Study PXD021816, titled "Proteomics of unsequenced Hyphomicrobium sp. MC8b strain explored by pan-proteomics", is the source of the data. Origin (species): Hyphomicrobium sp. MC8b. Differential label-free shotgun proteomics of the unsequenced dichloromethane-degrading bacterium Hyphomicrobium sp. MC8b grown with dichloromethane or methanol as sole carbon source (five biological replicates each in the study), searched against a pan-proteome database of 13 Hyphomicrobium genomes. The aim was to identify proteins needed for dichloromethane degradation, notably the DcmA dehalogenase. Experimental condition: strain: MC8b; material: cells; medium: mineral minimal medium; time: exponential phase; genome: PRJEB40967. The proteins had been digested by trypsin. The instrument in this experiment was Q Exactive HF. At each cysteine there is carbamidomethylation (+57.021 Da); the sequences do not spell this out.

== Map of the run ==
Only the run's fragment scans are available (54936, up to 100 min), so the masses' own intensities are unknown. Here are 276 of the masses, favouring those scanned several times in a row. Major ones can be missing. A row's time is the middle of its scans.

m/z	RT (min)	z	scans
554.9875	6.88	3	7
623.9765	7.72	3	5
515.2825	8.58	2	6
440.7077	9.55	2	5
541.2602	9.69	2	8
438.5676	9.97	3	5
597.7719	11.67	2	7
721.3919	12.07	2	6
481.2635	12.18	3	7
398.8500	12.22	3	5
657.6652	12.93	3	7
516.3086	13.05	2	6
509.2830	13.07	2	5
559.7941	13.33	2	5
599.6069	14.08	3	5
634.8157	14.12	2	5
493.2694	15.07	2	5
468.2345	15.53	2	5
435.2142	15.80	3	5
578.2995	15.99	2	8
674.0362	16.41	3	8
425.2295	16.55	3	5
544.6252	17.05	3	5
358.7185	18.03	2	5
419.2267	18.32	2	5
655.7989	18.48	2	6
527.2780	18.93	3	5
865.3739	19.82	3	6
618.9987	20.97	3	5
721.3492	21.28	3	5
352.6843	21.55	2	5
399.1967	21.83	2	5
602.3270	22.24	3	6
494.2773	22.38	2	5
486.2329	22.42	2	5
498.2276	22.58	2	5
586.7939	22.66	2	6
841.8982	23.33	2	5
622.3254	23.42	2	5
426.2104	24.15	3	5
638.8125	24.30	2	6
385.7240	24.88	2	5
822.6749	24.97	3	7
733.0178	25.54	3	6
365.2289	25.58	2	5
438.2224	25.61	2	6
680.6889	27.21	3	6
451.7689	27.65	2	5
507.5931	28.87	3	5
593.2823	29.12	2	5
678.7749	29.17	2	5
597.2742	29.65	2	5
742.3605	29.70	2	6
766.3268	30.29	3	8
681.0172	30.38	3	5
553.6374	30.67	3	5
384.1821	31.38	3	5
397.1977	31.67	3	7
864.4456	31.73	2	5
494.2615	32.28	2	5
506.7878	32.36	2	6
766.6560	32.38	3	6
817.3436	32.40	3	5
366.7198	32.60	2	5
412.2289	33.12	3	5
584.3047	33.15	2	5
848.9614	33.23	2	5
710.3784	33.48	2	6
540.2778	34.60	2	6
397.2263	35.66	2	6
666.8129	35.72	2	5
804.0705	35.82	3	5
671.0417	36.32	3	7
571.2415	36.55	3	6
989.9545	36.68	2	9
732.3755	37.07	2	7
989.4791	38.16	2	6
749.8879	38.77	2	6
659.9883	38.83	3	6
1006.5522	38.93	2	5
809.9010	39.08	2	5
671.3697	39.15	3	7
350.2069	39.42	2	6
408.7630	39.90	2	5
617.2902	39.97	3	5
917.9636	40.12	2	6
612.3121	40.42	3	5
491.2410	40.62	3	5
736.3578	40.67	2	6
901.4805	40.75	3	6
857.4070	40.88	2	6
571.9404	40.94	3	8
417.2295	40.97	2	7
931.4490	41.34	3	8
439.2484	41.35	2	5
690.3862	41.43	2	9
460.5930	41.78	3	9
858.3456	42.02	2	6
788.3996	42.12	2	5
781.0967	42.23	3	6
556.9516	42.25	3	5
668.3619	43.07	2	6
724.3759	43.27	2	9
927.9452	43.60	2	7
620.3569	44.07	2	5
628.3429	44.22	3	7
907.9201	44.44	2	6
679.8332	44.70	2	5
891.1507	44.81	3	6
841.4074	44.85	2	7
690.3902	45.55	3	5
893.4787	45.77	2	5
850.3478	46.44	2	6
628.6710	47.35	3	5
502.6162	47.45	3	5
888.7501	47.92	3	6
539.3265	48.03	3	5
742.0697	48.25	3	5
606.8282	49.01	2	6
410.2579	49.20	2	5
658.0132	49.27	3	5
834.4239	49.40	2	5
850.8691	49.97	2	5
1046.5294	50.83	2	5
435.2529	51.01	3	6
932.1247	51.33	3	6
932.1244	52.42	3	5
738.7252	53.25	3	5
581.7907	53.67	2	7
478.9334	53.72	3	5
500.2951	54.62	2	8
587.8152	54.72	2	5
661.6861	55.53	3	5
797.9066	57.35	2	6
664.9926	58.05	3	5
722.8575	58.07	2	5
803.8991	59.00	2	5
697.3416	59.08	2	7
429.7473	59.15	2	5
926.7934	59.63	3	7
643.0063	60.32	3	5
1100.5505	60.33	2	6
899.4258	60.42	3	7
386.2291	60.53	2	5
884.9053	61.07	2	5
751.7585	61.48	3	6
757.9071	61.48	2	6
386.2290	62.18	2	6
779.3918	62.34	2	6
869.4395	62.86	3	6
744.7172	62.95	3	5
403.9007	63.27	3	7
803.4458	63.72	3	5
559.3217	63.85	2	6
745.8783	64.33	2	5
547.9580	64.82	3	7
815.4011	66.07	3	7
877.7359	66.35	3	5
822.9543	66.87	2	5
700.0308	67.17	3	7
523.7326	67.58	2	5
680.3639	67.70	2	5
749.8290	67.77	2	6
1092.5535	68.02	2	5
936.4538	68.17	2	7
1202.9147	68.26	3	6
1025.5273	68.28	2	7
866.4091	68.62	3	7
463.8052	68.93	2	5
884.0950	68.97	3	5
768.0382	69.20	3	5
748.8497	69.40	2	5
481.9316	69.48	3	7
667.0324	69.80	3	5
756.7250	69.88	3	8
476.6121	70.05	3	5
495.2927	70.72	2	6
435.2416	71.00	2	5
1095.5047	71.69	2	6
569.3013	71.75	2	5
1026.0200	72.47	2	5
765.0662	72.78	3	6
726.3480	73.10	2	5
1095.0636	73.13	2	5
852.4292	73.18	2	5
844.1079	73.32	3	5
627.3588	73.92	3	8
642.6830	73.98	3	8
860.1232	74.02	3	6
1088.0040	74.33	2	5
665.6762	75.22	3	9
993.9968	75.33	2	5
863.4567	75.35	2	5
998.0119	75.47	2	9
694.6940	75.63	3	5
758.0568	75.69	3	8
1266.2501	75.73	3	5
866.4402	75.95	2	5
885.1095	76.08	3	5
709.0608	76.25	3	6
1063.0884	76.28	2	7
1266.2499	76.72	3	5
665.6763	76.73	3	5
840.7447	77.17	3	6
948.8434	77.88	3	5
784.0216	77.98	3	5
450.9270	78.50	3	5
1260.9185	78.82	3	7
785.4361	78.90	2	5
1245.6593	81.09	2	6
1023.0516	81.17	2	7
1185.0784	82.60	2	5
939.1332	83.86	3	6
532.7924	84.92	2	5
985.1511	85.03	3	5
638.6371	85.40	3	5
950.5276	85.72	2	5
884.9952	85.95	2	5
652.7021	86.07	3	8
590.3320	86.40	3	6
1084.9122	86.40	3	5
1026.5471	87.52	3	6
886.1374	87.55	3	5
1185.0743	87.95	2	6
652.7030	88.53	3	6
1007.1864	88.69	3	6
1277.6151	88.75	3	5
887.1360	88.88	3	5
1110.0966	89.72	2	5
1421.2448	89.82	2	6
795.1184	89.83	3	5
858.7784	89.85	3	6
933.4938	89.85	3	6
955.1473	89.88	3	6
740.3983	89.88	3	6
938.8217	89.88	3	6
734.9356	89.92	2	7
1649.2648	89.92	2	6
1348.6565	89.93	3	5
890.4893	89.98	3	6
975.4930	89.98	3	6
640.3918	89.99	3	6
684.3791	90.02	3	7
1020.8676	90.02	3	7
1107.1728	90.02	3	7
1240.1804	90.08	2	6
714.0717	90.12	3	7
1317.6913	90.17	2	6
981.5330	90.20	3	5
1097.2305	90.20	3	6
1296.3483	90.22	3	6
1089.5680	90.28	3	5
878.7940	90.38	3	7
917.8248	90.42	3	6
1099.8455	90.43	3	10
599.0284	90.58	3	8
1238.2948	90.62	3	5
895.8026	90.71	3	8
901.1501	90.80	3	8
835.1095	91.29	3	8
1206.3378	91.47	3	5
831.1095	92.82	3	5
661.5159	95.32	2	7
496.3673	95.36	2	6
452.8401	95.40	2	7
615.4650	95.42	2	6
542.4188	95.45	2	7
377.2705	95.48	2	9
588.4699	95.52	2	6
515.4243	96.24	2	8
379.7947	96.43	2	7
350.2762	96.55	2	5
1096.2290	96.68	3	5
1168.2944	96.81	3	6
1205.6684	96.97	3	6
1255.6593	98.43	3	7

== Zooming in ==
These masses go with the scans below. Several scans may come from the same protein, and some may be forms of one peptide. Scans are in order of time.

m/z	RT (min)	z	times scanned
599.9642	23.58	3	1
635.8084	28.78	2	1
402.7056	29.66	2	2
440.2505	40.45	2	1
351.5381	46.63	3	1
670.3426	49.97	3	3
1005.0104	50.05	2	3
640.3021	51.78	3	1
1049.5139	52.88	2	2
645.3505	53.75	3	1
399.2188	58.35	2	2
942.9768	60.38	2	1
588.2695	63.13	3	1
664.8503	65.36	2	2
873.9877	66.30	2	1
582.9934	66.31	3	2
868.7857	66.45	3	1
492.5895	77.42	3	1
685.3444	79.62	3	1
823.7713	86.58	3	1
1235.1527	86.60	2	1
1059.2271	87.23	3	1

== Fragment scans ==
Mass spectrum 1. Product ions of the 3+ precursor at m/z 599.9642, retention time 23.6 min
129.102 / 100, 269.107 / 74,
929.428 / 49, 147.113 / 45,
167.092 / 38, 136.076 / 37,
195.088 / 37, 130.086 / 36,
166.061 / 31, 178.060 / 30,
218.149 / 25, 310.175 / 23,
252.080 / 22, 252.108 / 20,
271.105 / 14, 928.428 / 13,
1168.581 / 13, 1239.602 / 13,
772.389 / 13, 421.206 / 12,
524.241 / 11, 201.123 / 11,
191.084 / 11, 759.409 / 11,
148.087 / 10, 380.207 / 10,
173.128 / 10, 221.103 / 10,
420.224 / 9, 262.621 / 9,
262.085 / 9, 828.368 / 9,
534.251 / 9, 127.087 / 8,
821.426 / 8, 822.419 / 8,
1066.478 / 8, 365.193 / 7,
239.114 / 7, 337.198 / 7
Marked peaks: 129.102 [y(1)-H2O], 130.086 [y(1)-NH3], 147.113 [y(1)], 167.092 [a(2)], 195.088 [b(2)], 201.123 [y(2)-NH3], 218.149 [y(2)], 252.108 [b(3)], 337.198 [a(4)], 365.193 [b(4)], 380.207 [y(7)++], 759.409 [y(7)], 1168.581 [y(10)], 1239.602 [y(11)]
Call: GHGLGHAFFDGREAQAK
Chance of being right: 99%

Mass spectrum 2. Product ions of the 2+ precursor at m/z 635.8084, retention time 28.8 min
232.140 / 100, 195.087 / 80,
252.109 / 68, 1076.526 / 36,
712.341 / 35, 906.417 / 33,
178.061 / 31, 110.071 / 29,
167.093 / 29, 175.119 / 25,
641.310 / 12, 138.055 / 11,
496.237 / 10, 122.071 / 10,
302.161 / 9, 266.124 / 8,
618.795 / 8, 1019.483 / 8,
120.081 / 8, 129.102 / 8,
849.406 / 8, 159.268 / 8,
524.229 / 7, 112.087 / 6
Relative to scan 1, the neutral mass is about 527.27 Da lighter. Shared peaks include scan 1's b(2) and b(3). Shifted by that mass: scan 1's y(7) to 232.140 (y(2) here), y(10) to 641.310 (y(5) here), y(11) to 712.341 (y(6) here).
Marked peaks: 110.071 [imm. H], 112.087 [imm. R-NH3], 120.081 [imm. F], 167.093 [a(2)], 175.119 [y(1)], 195.087 [b(2)], 232.140 [y(2)], 252.109 [b(3)], 266.124 [internal GHA], 641.310 [y(5)], 712.341 [y(6)], 849.406 [y(7)], 906.417 [y(8)], 1076.526 [y(10)]
Call: GHGLGHAFFDGR
Chance of being right: 99%

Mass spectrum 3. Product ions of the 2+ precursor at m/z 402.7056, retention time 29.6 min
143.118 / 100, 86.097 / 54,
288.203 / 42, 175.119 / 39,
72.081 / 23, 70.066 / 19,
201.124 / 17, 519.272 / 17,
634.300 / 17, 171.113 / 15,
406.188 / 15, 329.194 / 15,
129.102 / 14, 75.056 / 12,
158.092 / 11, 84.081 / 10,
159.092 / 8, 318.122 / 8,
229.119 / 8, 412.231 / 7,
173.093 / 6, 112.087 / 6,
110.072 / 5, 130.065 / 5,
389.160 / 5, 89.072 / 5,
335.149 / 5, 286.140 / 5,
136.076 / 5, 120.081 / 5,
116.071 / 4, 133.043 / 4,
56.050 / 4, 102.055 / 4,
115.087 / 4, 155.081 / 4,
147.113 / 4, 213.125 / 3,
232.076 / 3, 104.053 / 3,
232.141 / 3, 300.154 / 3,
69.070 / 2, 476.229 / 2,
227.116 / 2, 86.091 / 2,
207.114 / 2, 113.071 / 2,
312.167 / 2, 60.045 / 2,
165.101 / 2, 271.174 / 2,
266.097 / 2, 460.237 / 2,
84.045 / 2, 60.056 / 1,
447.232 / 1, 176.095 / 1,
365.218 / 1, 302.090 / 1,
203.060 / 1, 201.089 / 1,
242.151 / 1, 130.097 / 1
Marked peaks: 86.097 [imm. L/I], 112.087 [imm. R-NH3], 133.043 [imm. C(cam)], 143.118 [a(2)], 158.092 [y(1)-NH3], 171.113 [b(2)], 175.119 [y(1)], 201.124 [internal ID-CO], 229.119 [internal ID], 232.076 [internal AC], 286.140 [b(3)], 300.154 [internal DLA], 318.122 [y(2)-NH3], 335.149 [y(2)], 389.160 [y(3)-NH3], 406.188 [y(3)], 519.272 [y(4)], 634.300 [y(5)]
Call: GIDLACR
Chance of being right: 95%

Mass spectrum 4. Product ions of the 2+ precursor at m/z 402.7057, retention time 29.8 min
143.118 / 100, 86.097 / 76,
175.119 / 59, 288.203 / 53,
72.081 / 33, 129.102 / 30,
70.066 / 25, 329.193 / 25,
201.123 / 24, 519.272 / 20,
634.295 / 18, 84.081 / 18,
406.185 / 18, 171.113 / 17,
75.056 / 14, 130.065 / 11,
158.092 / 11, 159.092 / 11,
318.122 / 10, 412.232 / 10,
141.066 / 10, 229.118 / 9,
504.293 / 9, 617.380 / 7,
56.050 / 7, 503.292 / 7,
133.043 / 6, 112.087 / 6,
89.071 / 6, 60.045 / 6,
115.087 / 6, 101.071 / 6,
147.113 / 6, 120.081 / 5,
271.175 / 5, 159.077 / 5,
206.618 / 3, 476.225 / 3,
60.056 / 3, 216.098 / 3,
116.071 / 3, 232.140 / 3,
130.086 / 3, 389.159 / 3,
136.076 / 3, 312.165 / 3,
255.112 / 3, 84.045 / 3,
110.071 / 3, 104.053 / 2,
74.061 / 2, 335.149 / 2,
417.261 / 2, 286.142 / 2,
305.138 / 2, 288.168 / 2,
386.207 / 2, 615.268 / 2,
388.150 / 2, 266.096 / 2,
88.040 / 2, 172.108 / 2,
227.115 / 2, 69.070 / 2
The same precursor as scan 3 and at about the same time. Shared peaks include scan 3's b(2), b(3), y(1), y(2), y(3), y(4) and y(5).
Marked peaks: 86.097 [imm. L/I], 88.040 [imm. D], 112.087 [imm. R-NH3], 133.043 [imm. C(cam)], 143.118 [a(2)], 158.092 [y(1)-NH3], 171.113 [b(2)], 175.119 [y(1)], 201.123 [internal ID-CO], 229.118 [internal ID], 286.142 [b(3)], 318.122 [y(2)-NH3], 335.149 [y(2)], 389.159 [y(3)-NH3], 406.185 [y(3)], 519.272 [y(4)], 634.295 [y(5)]
Call: GIDLACR
Chance of being right: 95%

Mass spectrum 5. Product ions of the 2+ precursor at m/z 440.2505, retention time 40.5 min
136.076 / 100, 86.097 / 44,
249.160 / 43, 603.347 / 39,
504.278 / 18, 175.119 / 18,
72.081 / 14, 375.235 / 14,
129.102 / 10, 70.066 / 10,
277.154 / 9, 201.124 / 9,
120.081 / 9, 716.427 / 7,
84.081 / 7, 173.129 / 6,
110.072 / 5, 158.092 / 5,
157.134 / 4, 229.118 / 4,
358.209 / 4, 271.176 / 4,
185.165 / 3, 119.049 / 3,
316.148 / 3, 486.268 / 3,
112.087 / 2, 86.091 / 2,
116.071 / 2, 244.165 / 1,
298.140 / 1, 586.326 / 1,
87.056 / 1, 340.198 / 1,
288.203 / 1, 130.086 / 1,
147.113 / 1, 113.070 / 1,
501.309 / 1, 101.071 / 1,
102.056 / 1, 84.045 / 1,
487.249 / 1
Marked peaks: 72.081 [imm. V], 84.045 [imm. E-H2O], 86.097 [imm. L/I], 102.056 [imm. E], 112.087 [imm. R-NH3], 136.076 [imm. Y], 158.092 [y(1)-NH3], 173.129 [internal SI-CO], 175.119 [y(1)], 201.124 [internal SI], 229.118 [internal VE], 249.160 [a(2)], 271.176 [y(2)-NH3], 277.154 [b(2)], 288.203 [y(2)], 298.140 [internal VES-H2O], 316.148 [internal VES], 358.209 [b(3)-H2O], 375.235 [y(3)], 486.268 [y(4)-H2O], 504.278 [y(4)], 603.347 [y(5)], 716.427 [y(6)]
Call: YLVESIR
Chance of being right: 99%

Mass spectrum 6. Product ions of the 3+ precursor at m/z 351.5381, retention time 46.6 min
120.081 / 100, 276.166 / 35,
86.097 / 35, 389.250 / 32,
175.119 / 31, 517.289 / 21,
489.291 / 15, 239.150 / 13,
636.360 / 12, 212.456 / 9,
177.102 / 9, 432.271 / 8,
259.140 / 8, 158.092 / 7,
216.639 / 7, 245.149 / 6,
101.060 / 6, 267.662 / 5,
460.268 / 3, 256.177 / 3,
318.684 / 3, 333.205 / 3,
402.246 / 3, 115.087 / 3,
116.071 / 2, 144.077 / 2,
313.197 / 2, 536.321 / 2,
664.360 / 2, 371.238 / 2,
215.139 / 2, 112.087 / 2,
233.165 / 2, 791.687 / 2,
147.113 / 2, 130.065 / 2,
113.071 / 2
Marked peaks: 86.097 [imm. L/I], 112.087 [imm. R-NH3], 120.081 [b(2)-NH3++], 158.092 [y(1)-NH3], 175.119 [y(1)], 215.139 [internal LT], 239.150 [b(2)-NH3], 256.177 [b(2)], 259.140 [y(2)-NH3], 276.166 [y(2)], 313.197 [b(3)], 371.238 [y(3)-H2O], 389.250 [y(3)], 432.271 [a(4)], 460.268 [b(4)], 489.291 [a(5)], 517.289 [b(5)], 536.321 [y(4)], 636.360 [a(6)], 664.360 [b(6)]
Call: VRGFGFLTR
Chance of being right: 99%

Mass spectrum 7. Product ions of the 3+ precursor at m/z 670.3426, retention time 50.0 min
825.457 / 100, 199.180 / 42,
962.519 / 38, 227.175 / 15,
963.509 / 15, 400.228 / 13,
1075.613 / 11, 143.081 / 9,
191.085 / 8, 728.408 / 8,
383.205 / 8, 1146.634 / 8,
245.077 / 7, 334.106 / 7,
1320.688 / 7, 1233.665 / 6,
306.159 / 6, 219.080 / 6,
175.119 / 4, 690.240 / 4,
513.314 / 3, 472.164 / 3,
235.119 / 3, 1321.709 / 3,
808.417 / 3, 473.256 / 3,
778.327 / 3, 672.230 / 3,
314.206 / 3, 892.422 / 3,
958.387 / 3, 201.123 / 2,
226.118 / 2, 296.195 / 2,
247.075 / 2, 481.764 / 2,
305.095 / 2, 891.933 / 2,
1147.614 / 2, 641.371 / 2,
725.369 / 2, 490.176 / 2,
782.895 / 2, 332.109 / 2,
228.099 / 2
Marked peaks: 175.119 [y(1)], 191.085 [internal SM-CO], 199.180 [a(2)], 201.123 [internal LS], 219.080 [internal SM], 226.118 [internal PQ], 227.175 [b(2)], 235.119 [internal HP], 245.077 [internal DE], 247.075 [internal MD], 296.195 [b(3)-H2O], 314.206 [b(3)], 332.109 [internal DES], 334.106 [internal SMD], 383.205 [y(3)-NH3], 400.228 [y(3)], 473.256 [y(8)-NH3++], 481.764 [y(8)++], 513.314 [y(4)], 641.371 [y(5)], 725.369 [y(13)++], 728.408 [y(6)], 782.895 [y(14)++], 808.417 [y(7)-NH3], 825.457 [y(7)], 891.933 [y(16)++], 962.519 [y(8)], 1075.613 [y(9)], 1146.634 [y(10)], 1233.665 [y(11)], 1320.688 [y(12)]
Call: ILSMDESSAIHPSQLPQR
Chance of being right: 99%

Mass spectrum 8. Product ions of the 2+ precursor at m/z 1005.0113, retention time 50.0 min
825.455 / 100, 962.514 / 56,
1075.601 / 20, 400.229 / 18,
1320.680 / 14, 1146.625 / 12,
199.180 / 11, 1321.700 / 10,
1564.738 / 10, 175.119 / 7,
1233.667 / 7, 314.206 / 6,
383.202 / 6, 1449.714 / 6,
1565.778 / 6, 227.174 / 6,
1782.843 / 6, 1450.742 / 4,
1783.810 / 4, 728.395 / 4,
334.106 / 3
Same neutral mass as scan 7, in a different charge state and at about the same time. The peaks in common include scan 7's y(3), y(6), y(7), y(8), y(9), y(10), y(11) and y(12).
Marked peaks: 175.119 [y(1)], 199.180 [a(2)], 227.174 [b(2)], 314.206 [b(3)], 334.106 [internal SMD], 383.202 [y(3)-NH3], 400.229 [y(3)], 728.395 [y(6)], 825.455 [y(7)], 962.514 [y(8)], 1075.601 [y(9)], 1146.625 [y(10)], 1233.667 [y(11)], 1320.680 [y(12)], 1782.843 [y(16)]
Call: ILSMDESSAIHPSQLPQR
Chance of being right: 99%

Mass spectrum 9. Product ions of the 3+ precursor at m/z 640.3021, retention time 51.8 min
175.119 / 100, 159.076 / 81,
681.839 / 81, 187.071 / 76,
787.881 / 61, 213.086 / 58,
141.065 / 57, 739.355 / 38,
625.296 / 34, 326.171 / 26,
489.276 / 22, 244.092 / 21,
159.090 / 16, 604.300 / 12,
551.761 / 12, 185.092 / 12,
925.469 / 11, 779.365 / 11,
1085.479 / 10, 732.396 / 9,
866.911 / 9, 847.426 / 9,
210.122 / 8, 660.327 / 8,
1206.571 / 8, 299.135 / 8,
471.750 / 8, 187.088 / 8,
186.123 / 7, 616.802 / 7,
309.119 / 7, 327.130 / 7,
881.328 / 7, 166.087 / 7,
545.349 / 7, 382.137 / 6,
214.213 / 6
Marked peaks: 159.076 [a(2)], 175.119 [y(1)], 185.092 [internal PD-CO], 187.071 [b(2)], 213.086 [internal PD], 244.092 [b(3)], 326.171 [internal PDI], 327.130 [b(4)-H2O], 471.750 [y(7)++], 545.349 [y(4)], 551.761 [y(8)++], 625.296 [y(9)++], 681.839 [y(10)++], 739.355 [y(11)++], 779.365 [y(12)-NH3++], 787.881 [y(12)++], 866.911 [y(14)++], 925.469 [y(7)-NH3], 1085.479 [y(8)-NH3]
Call: GEGTPDIFCHMETLRR
Chance of being right: 99%

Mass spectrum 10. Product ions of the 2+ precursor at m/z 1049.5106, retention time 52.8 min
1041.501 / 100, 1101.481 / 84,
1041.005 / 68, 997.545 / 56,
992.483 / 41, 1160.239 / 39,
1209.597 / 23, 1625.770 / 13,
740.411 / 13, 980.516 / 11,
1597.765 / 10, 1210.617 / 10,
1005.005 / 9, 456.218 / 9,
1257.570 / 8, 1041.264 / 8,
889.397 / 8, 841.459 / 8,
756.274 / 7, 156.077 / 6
Marked peaks: 456.218 [y(4)-NH3], 841.459 [y(8)], 889.397 [b(8)], 980.516 [y(10)-NH3], 997.545 [y(10)], 1041.005 [parent-NH3++], 1041.501 [parent-NH3++ M+1], 1101.481 [b(10)], 1257.570 [b(12)], 1625.770 [b(16)]
Call: GCMAAELRPDGVPTGLPSRN
Chance of being right: 60%

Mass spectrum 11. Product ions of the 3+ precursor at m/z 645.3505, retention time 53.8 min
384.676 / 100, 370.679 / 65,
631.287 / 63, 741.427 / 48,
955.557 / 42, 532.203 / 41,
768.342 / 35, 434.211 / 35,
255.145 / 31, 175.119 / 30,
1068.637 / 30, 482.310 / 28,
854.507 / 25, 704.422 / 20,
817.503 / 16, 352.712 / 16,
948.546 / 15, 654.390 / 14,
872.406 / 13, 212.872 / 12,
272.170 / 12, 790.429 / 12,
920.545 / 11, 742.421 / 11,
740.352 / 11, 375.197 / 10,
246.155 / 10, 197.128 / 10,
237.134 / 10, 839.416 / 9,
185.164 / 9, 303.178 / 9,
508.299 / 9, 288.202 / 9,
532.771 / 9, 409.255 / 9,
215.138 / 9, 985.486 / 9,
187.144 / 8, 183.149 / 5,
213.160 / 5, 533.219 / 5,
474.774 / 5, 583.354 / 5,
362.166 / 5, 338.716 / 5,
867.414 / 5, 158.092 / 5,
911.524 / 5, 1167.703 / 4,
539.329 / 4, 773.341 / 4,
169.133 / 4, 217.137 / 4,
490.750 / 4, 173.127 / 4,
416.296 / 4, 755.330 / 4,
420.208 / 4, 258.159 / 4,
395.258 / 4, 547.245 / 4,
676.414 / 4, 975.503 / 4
Marked peaks: 158.092 [y(1)-NH3], 175.119 [y(1)], 246.155 [y(2)], 258.159 [b(2)], 303.178 [b(5)++], 352.712 [b(6)++], 375.197 [y(3)], 409.255 [b(7)++], 474.774 [b(8)++], 508.299 [b(4)], 547.245 [y(5)], 704.422 [b(6)], 755.330 [y(7)-H2O], 773.341 [y(7)], 817.503 [b(7)], 872.406 [y(8)], 920.545 [a(8)], 948.546 [b(8)], 985.486 [y(9)]
Call: TRHLPVIMLVEPGDEAR selected as M+1
Chance of being right: 99%

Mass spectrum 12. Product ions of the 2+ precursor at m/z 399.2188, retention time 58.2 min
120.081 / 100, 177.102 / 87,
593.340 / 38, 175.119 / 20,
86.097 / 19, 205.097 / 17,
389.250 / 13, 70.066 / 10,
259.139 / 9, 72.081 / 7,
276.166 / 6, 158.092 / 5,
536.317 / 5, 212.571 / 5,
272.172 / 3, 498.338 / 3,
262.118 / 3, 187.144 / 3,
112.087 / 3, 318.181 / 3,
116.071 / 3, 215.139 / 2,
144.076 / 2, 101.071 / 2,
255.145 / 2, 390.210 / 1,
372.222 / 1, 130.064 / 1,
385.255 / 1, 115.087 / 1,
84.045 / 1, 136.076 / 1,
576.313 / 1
Compared with scan 6, this peptide measures about 255.17 Da lighter. Recurring here: scan 6's y(1), y(2), y(3) and y(4). Moved by the same mass: that scan's b(4) to 205.097 (b(2) here), b(5) to 262.118 (b(3) here).
Marked peaks: 86.097 [imm. L/I], 112.087 [imm. R-NH3], 120.081 [imm. F], 158.092 [y(1)-NH3], 175.119 [y(1)], 177.102 [a(2)], 187.144 [internal LT-CO], 205.097 [b(2)], 215.139 [internal LT], 259.139 [y(2)-NH3], 262.118 [b(3)], 276.166 [y(2)], 318.181 [internal GFL], 372.222 [y(3)-NH3], 389.250 [y(3)], 390.210 [parent-H2O++], 536.317 [y(4)], 576.313 [y(5)-NH3], 593.340 [y(5)]
Call: GFGFLTR
Chance of being right: 99%

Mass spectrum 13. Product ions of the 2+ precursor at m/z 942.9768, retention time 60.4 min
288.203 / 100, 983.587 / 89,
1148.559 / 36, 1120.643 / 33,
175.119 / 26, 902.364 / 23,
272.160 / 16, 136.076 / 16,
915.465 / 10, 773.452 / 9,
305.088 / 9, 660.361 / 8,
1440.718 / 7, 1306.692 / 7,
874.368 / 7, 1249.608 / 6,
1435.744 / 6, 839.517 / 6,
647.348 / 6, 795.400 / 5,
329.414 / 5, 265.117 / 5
Marked peaks: no assignments
Call: unassigned

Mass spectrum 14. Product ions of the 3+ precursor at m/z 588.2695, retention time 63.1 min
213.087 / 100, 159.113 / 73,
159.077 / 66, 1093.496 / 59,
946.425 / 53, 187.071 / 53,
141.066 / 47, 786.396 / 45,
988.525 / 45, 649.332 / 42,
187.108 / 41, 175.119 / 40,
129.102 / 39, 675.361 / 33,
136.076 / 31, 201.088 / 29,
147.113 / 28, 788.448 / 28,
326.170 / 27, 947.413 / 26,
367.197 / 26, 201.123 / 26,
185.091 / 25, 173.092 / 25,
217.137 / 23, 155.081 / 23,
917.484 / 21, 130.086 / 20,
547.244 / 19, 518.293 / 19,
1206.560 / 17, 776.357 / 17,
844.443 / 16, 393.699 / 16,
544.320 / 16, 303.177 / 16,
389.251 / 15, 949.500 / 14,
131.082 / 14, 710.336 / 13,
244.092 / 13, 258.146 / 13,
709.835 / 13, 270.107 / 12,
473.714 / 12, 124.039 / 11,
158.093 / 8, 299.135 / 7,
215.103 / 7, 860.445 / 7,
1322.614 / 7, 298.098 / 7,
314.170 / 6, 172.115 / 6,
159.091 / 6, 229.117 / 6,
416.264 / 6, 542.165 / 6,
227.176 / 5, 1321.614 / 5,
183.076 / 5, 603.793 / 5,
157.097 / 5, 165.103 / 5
Compared with scan 9, the neutral mass is about 156.10 Da lighter. Shared peaks include scan 9's b(2), b(3) and y(1). Shifted by that mass, divided by the ion's charge: that scan's y(4) to 389.251 (y(3) here), y(7)++ to 393.699 (y(6)++ here), y(8)++ to 473.714 (y(7)++ here), y(9)++ to 547.244 (y(8)++ here), y(10)++ to 603.793 (y(9)++ here).
Marked peaks: 158.093 [y(1)-NH3], 159.077 [a(2)], 175.119 [y(1)], 187.071 [b(2)], 244.092 [b(3)], 326.170 [internal PDI], 389.251 [y(3)], 393.699 [y(6)++], 473.714 [y(7)++], 518.293 [y(4)], 547.244 [y(8)++], 603.793 [y(9)++], 649.332 [y(5)], 709.835 [y(11)++], 710.336 [y(11)++ M+1], 786.396 [y(6)], 946.425 [y(7)], 1093.496 [y(8)], 1206.560 [y(9)], 1321.614 [y(10)], 1322.614 [y(10) M+1]
Call: GEGTPDIFCHMETLR
Chance of being right: 99%

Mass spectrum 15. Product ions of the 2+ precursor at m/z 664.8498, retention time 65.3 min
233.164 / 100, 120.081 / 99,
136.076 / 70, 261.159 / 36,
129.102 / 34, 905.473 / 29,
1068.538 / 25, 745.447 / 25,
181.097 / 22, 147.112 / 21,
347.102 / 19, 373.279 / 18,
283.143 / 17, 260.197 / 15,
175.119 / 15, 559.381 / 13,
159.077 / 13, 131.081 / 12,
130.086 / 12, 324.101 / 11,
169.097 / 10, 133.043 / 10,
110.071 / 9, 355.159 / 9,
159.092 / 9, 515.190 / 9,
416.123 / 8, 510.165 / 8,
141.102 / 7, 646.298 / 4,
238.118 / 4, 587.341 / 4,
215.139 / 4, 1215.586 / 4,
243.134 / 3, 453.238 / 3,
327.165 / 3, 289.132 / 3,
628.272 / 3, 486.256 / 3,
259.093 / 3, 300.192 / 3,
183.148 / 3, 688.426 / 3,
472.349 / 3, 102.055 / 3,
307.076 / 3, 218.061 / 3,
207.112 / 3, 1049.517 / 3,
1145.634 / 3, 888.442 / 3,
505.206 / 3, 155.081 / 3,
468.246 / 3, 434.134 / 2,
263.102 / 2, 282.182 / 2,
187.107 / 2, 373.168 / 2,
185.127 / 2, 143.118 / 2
Marked peaks: 102.055 [imm. E], 120.081 [imm. F], 129.102 [y(1)-H2O], 130.086 [y(1)-NH3], 133.043 [imm. C(cam)], 136.076 [imm. Y], 147.112 [y(1)], 169.097 [internal SV-H2O], 187.107 [internal SV], 218.061 [internal CG], 233.164 [a(2)], 260.197 [y(2)], 261.159 [b(2)], 282.182 [internal SVL-H2O], 300.192 [internal SVL], 324.101 [internal YC], 347.102 [internal CGE], 373.279 [y(3)], 434.134 [internal CGES], 453.238 [y(8)++], 472.349 [y(4)], 510.165 [internal YCGE], 559.381 [y(5)], 688.426 [y(6)], 745.447 [y(7)], 888.442 [y(8)-NH3], 905.473 [y(8)], 1068.538 [y(9)]
Call: IFYCGESVLLK
Chance of being right: 99%

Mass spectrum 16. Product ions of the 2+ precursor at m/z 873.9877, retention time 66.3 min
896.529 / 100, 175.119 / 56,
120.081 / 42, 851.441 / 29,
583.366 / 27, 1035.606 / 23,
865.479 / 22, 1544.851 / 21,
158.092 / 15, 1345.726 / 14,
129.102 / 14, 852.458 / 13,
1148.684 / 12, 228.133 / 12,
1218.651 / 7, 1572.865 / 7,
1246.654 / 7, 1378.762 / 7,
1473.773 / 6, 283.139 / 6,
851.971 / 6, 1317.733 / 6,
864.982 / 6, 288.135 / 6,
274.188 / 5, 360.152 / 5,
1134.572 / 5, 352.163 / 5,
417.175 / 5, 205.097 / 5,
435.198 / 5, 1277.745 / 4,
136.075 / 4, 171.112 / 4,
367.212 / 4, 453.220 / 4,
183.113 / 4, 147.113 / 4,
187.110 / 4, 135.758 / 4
Marked peaks: 120.081 [imm. F], 158.092 [y(1)-NH3], 175.119 [y(1)], 205.097 [b(2)], 228.133 [internal VQ], 274.188 [y(2)], 283.139 [internal PGQ], 352.163 [b(3)], 435.198 [b(4)-H2O], 453.220 [b(4)], 583.366 [y(10)++], 851.441 [b(7)], 864.982 [parent-H2O++], 865.479 [parent-NH3++], 896.529 [y(8)], 1035.606 [y(9)-NH3], 1148.684 [y(10)-NH3], 1246.654 [b(11)], 1277.745 [y(11)-NH3], 1317.733 [a(12)], 1345.726 [b(12)], 1378.762 [y(12)-NH3], 1473.773 [b(13)], 1544.851 [a(14)], 1572.865 [b(14)]
Call: FGFTELRPGQIVQVR
Chance of being right: 99%

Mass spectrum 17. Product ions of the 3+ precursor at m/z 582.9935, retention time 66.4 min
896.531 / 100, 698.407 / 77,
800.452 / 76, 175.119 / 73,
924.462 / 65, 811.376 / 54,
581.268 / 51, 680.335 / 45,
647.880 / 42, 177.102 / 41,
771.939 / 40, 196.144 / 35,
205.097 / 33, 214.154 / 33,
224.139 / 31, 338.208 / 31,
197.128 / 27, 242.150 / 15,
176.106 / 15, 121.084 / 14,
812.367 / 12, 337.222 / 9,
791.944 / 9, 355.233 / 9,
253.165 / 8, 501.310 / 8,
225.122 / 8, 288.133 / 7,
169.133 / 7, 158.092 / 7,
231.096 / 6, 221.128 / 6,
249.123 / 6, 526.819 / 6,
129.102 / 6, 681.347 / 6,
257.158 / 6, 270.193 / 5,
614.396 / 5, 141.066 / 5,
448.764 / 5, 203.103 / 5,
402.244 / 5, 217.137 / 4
The same neutral mass as scan 16, at another charge and at about the same time. The peaks in common include that scan's b(2), y(1) and y(8).
Marked peaks: 158.092 [y(1)-NH3], 175.119 [y(1)], 177.102 [a(2)], 203.103 [internal TE-CO], 205.097 [b(2)], 214.154 [internal QI-CO], 221.128 [internal FT-CO], 231.096 [internal TE], 242.150 [internal QI], 249.123 [internal FT], 257.158 [y(2)-NH3], 270.193 [internal LR], 402.244 [y(3)], 448.764 [y(8)++], 501.310 [y(4)], 526.819 [y(9)++], 614.396 [y(5)], 647.880 [y(11)++], 698.407 [y(12)++], 771.939 [y(13)++], 791.944 [y(14)-NH3++], 800.452 [y(14)++], 896.531 [y(8)]
Call: FGFTELRPGQIVQVR
Chance of being right: 99%

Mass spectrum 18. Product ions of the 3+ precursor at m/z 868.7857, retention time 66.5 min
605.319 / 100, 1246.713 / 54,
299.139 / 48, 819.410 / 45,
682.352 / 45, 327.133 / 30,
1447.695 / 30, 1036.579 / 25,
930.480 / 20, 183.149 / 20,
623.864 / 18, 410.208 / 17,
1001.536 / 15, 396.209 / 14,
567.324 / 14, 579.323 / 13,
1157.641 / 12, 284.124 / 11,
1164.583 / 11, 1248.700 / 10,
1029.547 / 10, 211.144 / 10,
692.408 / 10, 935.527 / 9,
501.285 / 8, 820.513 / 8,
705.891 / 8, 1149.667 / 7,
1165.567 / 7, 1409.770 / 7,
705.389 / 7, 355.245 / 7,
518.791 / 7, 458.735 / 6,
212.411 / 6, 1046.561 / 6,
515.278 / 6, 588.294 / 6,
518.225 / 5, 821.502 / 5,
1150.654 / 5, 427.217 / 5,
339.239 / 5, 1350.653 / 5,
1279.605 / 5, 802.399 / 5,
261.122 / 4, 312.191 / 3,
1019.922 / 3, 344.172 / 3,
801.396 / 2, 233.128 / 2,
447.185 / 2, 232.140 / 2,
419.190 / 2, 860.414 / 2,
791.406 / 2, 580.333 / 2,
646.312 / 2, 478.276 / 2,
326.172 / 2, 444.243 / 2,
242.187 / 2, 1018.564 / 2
Marked peaks: 183.149 [internal PL-CO], 211.144 [internal PL], 242.187 [internal LK], 284.124 [internal PAD], 326.172 [internal PLD], 339.239 [internal PLK], 344.172 [y(2)-NH3], 355.245 [b(3)], 410.208 [b(7)++], 447.185 [internal PADY], 458.735 [b(8)++], 515.278 [b(9)++], 518.225 [internal PADYA], 567.324 [b(5)], 579.323 [b(10)++], 588.294 [y(4)-NH3], 605.319 [y(4)], 682.352 [b(6)], 801.396 [b(7)-H2O], 819.410 [b(7)], 930.480 [y(7)], 1029.547 [b(9)], 1157.641 [b(10)], 1164.583 [y(9)], 1279.605 [y(10)], 1350.653 [y(11)], 1447.695 [y(12)]
Call: VVRPDDHPLKPADYAPLDPFWR
Chance of being right: 99%

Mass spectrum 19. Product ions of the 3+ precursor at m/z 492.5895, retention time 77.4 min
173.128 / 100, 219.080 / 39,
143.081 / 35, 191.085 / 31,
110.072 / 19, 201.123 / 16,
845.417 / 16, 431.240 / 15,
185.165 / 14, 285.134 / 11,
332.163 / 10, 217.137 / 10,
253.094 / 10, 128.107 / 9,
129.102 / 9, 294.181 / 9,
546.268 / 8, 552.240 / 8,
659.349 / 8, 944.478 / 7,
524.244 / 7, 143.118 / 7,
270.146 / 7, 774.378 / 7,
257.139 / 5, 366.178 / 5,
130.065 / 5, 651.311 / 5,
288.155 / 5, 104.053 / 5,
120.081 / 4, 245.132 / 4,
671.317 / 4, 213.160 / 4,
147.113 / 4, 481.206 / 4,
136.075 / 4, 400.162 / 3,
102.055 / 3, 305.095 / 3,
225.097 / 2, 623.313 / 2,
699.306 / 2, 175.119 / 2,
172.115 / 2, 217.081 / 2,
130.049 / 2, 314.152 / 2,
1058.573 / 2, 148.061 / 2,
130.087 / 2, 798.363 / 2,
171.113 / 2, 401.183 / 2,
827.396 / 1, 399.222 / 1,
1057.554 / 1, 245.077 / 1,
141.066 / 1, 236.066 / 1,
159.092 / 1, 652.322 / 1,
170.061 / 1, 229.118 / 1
Marked peaks: 104.053 [imm. M], 110.072 [imm. H], 120.081 [imm. F], 129.102 [y(1)-H2O], 130.087 [y(1)-NH3], 143.118 [internal VA-CO], 147.113 [y(1)], 171.113 [internal VA], 173.128 [a(2)], 185.165 [internal LV-CO], 191.085 [internal SM-CO], 201.123 [b(2)], 213.160 [internal LV], 217.137 [internal ML-CO], 219.080 [internal SM], 225.097 [internal DH-CO], 229.118 [internal DI], 245.132 [internal ML], 253.094 [internal DH], 257.139 [internal HF-CO], 270.146 [b(3)-H2O], 285.134 [internal HF], 288.155 [b(3)], 294.181 [y(2)], 314.152 [internal LSM-H2O], 332.163 [internal LSM], 366.178 [internal IDH], 399.222 [internal LVAD], 400.162 [internal DHF], 401.183 [b(4)-H2O], 431.240 [y(3)], 481.206 [internal DIDH], 546.268 [y(4)], 659.349 [y(5)], 774.378 [y(6)], 827.396 [y(7)-H2O], 845.417 [y(7)], 944.478 [y(8)], 1057.554 [y(9)]
Call: SLSMLVADIDHFK
Chance of being right: 99%

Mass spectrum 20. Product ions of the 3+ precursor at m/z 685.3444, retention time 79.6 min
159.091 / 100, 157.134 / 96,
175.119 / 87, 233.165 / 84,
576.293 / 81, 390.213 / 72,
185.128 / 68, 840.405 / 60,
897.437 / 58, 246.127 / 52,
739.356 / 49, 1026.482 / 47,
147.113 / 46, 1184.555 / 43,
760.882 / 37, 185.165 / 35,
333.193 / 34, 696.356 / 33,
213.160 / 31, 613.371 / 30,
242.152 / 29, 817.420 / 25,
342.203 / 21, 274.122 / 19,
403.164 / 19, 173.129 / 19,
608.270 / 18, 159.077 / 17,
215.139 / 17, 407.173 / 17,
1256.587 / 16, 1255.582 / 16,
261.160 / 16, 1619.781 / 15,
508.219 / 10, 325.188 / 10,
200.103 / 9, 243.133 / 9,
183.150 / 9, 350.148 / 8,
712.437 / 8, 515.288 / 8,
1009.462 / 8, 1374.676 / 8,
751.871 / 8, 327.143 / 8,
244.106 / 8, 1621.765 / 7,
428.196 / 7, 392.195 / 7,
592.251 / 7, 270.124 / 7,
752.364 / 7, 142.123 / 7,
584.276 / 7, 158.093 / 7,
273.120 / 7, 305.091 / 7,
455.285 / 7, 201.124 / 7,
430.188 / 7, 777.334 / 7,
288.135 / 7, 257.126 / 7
Marked peaks: no assignments
Call: no confident match

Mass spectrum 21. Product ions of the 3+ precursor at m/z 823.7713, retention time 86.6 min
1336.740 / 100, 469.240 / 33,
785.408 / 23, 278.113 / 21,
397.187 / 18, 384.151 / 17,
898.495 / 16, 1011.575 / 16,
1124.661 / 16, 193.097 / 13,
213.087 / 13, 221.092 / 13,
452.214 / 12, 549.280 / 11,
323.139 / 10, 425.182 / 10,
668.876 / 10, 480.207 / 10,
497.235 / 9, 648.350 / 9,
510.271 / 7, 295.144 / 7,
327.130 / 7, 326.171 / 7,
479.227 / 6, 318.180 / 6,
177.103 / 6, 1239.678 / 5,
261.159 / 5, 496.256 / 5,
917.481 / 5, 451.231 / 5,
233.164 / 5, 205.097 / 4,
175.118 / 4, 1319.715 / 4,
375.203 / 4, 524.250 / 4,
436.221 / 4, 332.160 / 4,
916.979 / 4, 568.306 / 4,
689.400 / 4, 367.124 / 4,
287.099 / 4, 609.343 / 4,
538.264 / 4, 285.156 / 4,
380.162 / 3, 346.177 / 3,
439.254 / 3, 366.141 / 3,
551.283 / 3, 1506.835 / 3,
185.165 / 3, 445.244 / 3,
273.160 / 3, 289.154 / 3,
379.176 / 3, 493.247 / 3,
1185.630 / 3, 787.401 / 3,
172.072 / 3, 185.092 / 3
Marked peaks: 172.072 [internal NG], 175.118 [y(1)], 177.103 [internal GF-CO], 185.092 [internal PD-CO], 193.097 [a(2)], 205.097 [internal GF], 213.087 [internal PD], 221.092 [b(2)], 233.164 [internal FI-CO], 261.159 [internal FI], 278.113 [b(3)], 285.156 [internal NGL], 287.099 [internal DNG], 318.180 [internal GFI], 326.171 [internal LPD], 327.130 [internal PDN], 384.151 [internal PDNG], 397.187 [a(4)], 425.182 [b(4)], 439.254 [internal LPDI], 497.235 [internal PDNGL], 510.271 [a(5)], 538.264 [b(5)], 549.280 [y(4)], 648.350 [y(5)], 668.876 [y(11)++], 689.400 [internal PDILLH], 785.408 [y(6)], 898.495 [y(7)], 916.979 [y(16)++], 917.481 [y(16)++ M+1], 1011.575 [y(8)], 1124.661 [y(9)], 1239.678 [y(10)], 1319.715 [y(11)-NH3], 1336.740 [y(11)], 1506.835 [y(13)]
Call: GYGFIVPDNGLPDILLHVTCLR
Chance of being right: 99%

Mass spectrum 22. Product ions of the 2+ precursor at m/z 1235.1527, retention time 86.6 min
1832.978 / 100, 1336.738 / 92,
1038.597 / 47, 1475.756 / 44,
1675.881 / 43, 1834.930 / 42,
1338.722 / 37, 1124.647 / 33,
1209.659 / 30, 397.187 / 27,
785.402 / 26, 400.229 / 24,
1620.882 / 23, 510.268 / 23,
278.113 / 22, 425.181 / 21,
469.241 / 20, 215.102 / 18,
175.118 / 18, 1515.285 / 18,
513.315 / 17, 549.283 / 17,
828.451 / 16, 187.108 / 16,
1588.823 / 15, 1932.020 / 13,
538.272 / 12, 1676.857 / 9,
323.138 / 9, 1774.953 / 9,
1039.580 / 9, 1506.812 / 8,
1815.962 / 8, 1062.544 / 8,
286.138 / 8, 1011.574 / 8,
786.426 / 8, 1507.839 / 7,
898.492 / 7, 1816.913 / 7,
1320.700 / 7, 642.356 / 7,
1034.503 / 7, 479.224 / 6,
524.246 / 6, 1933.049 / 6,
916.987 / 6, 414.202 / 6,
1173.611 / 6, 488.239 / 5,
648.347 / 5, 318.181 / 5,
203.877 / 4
The same neutral mass as scan 21, in a different charge state and at about the same time. The peaks in common include that scan's y(1), y(4), y(5), y(6), y(7), y(8), y(11) and y(16)++.
Marked peaks: 175.118 [y(1)], 278.113 [b(3)], 318.181 [internal GFI], 397.187 [a(4)], 425.181 [b(4)], 549.283 [y(4)], 648.347 [y(5)], 785.402 [y(6)], 898.492 [y(7)], 916.987 [y(16)++], 1011.574 [y(8)], 1336.738 [y(11)], 1620.882 [y(14)], 1832.978 [y(16)], 1932.020 [y(17)]
Call: GYGFIVPDNGLPDILLHVTCLR
Chance of being right: 99%

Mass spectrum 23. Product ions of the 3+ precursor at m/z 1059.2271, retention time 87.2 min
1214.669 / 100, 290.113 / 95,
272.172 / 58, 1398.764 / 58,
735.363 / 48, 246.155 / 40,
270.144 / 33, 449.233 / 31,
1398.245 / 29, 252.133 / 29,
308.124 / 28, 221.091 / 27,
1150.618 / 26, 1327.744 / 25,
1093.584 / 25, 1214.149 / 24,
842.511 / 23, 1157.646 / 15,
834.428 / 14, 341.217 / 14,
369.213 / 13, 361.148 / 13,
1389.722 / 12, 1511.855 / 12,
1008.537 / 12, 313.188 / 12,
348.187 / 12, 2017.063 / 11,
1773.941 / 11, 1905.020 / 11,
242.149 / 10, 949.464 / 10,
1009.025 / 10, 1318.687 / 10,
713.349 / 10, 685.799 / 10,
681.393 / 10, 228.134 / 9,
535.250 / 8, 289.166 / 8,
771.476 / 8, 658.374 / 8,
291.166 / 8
Marked peaks: 221.091 [b(2)], 252.133 [internal APT-H2O], 270.144 [internal APT], 290.113 [b(3)-H2O], 291.166 [y(3)], 308.124 [b(3)], 348.187 [y(4)], 361.148 [b(4)-H2O], 369.213 [internal PTAV], 449.233 [y(5)], 735.363 [y(8)], 834.428 [y(9)], 1008.537 [y(20)++], 1093.584 [y(22)++], 1398.764 [y(28)++], 1773.941 [y(18)]
Call: GYSAPTAVQ[Deamidated]LAVLEANTVGRDLLVSAQTGSGK selected as M+1
Chance of being right: 55%
Alternatives: GYSAPTAVQLAVLEAN[Deamidated]TVGRDLLVSAQTGSGK selected as M+1 - 25%

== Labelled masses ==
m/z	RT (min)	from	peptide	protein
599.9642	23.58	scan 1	GHGLGHAFFDGREAQAK	N-acetyltransferase domain-containing protein (A0A1I7NWK7)
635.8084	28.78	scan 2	GHGLGHAFFDGR	N-acetyltransferase domain-containing protein (A0A1I7NWK7)
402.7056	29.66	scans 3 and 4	GIDLACR	diguanylate cyclase (A0A1I7N133)
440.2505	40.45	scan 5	YLVESIR	ubiE
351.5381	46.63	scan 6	VRGFGFLTR	Cold-shock DNA-binding protein family (A0A1I7NVV9)
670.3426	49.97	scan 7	ILSMDESSAIHPSQLPQR	Cold-shock DNA-binding protein family (A0A1I7NVV9)
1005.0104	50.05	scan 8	ILSMDESSAIHPSQLPQR	Cold-shock DNA-binding protein family (A0A1I7NVV9)
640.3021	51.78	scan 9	GEGTPDIFCHMETLRR	Cold-shock DNA-binding protein family (A0A1I7NVV9)
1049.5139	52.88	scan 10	GCMAAELRPDGVPTGLPSRN (uncertain)	Cold-shock DNA-binding protein family (A0A1I7NVV9), if the peptide is right
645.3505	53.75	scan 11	TRHLPVIMLVEPGDEAR selected as M+1	diguanylate cyclase (A0A1I7N133)
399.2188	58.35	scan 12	GFGFLTR	Cold-shock DNA-binding protein family (A0A1I7NVV9)
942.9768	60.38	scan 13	unassigned	-
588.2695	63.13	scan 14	GEGTPDIFCHMETLR	Cold-shock DNA-binding protein family (A0A1I7NVV9)
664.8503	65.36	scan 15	IFYCGESVLLK	N-acetyltransferase domain-containing protein (A0A1I7NWK7)
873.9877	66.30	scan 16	FGFTELRPGQIVQVR	Cold-shock DNA-binding protein family (A0A1I7NVV9)
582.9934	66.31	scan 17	FGFTELRPGQIVQVR	Cold-shock DNA-binding protein family (A0A1I7NVV9)
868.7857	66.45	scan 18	VVRPDDHPLKPADYAPLDPFWR	N-acetyltransferase domain-containing protein (A0A1I7NWK7)
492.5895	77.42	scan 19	SLSMLVADIDHFK	a variant or close relative of diguanylate cyclase (A0A1I7N133)
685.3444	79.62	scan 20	unassigned	-
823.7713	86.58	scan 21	GYGFIVPDNGLPDILLHVTCLR	Cold-shock DNA-binding protein family (A0A1I7NVV9)
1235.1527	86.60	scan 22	GYGFIVPDNGLPDILLHVTCLR	Cold-shock DNA-binding protein family (A0A1I7NVV9)
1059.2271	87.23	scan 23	GYSAPTAVQ[Deamidated]LAVLEANTVGRDLLVSAQTGSGK selected as M+1 (uncertain)	-

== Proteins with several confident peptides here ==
- Scans 1, 2, 15 and 18: 4 peptides of N-acetyltransferase domain-containing protein (SAMN04488557_4083, A0A1I7NWK7, Hyphomicrobium facile). These scans cover residues 104-114, 118-134 and 147-168 of its 204 residues.
- Scans 3, 4, 11 and 19: 3 peptides of diguanylate cyclase (SAMN04488557_0969, A0A1I7N133, Hyphomicrobium facile) or of its close relatives.
- Scans 6, 7, 8, 9, 12, 14, 16, 17, 21 and 22: 7 peptides of Cold-shock DNA-binding protein family (SAMN04488557_3855, A0A1I7NVV9, Hyphomicrobium facile). These scans cover residues 45-66, 95-112 and 134-173 of its 199 residues. Scan 10 may belong here too.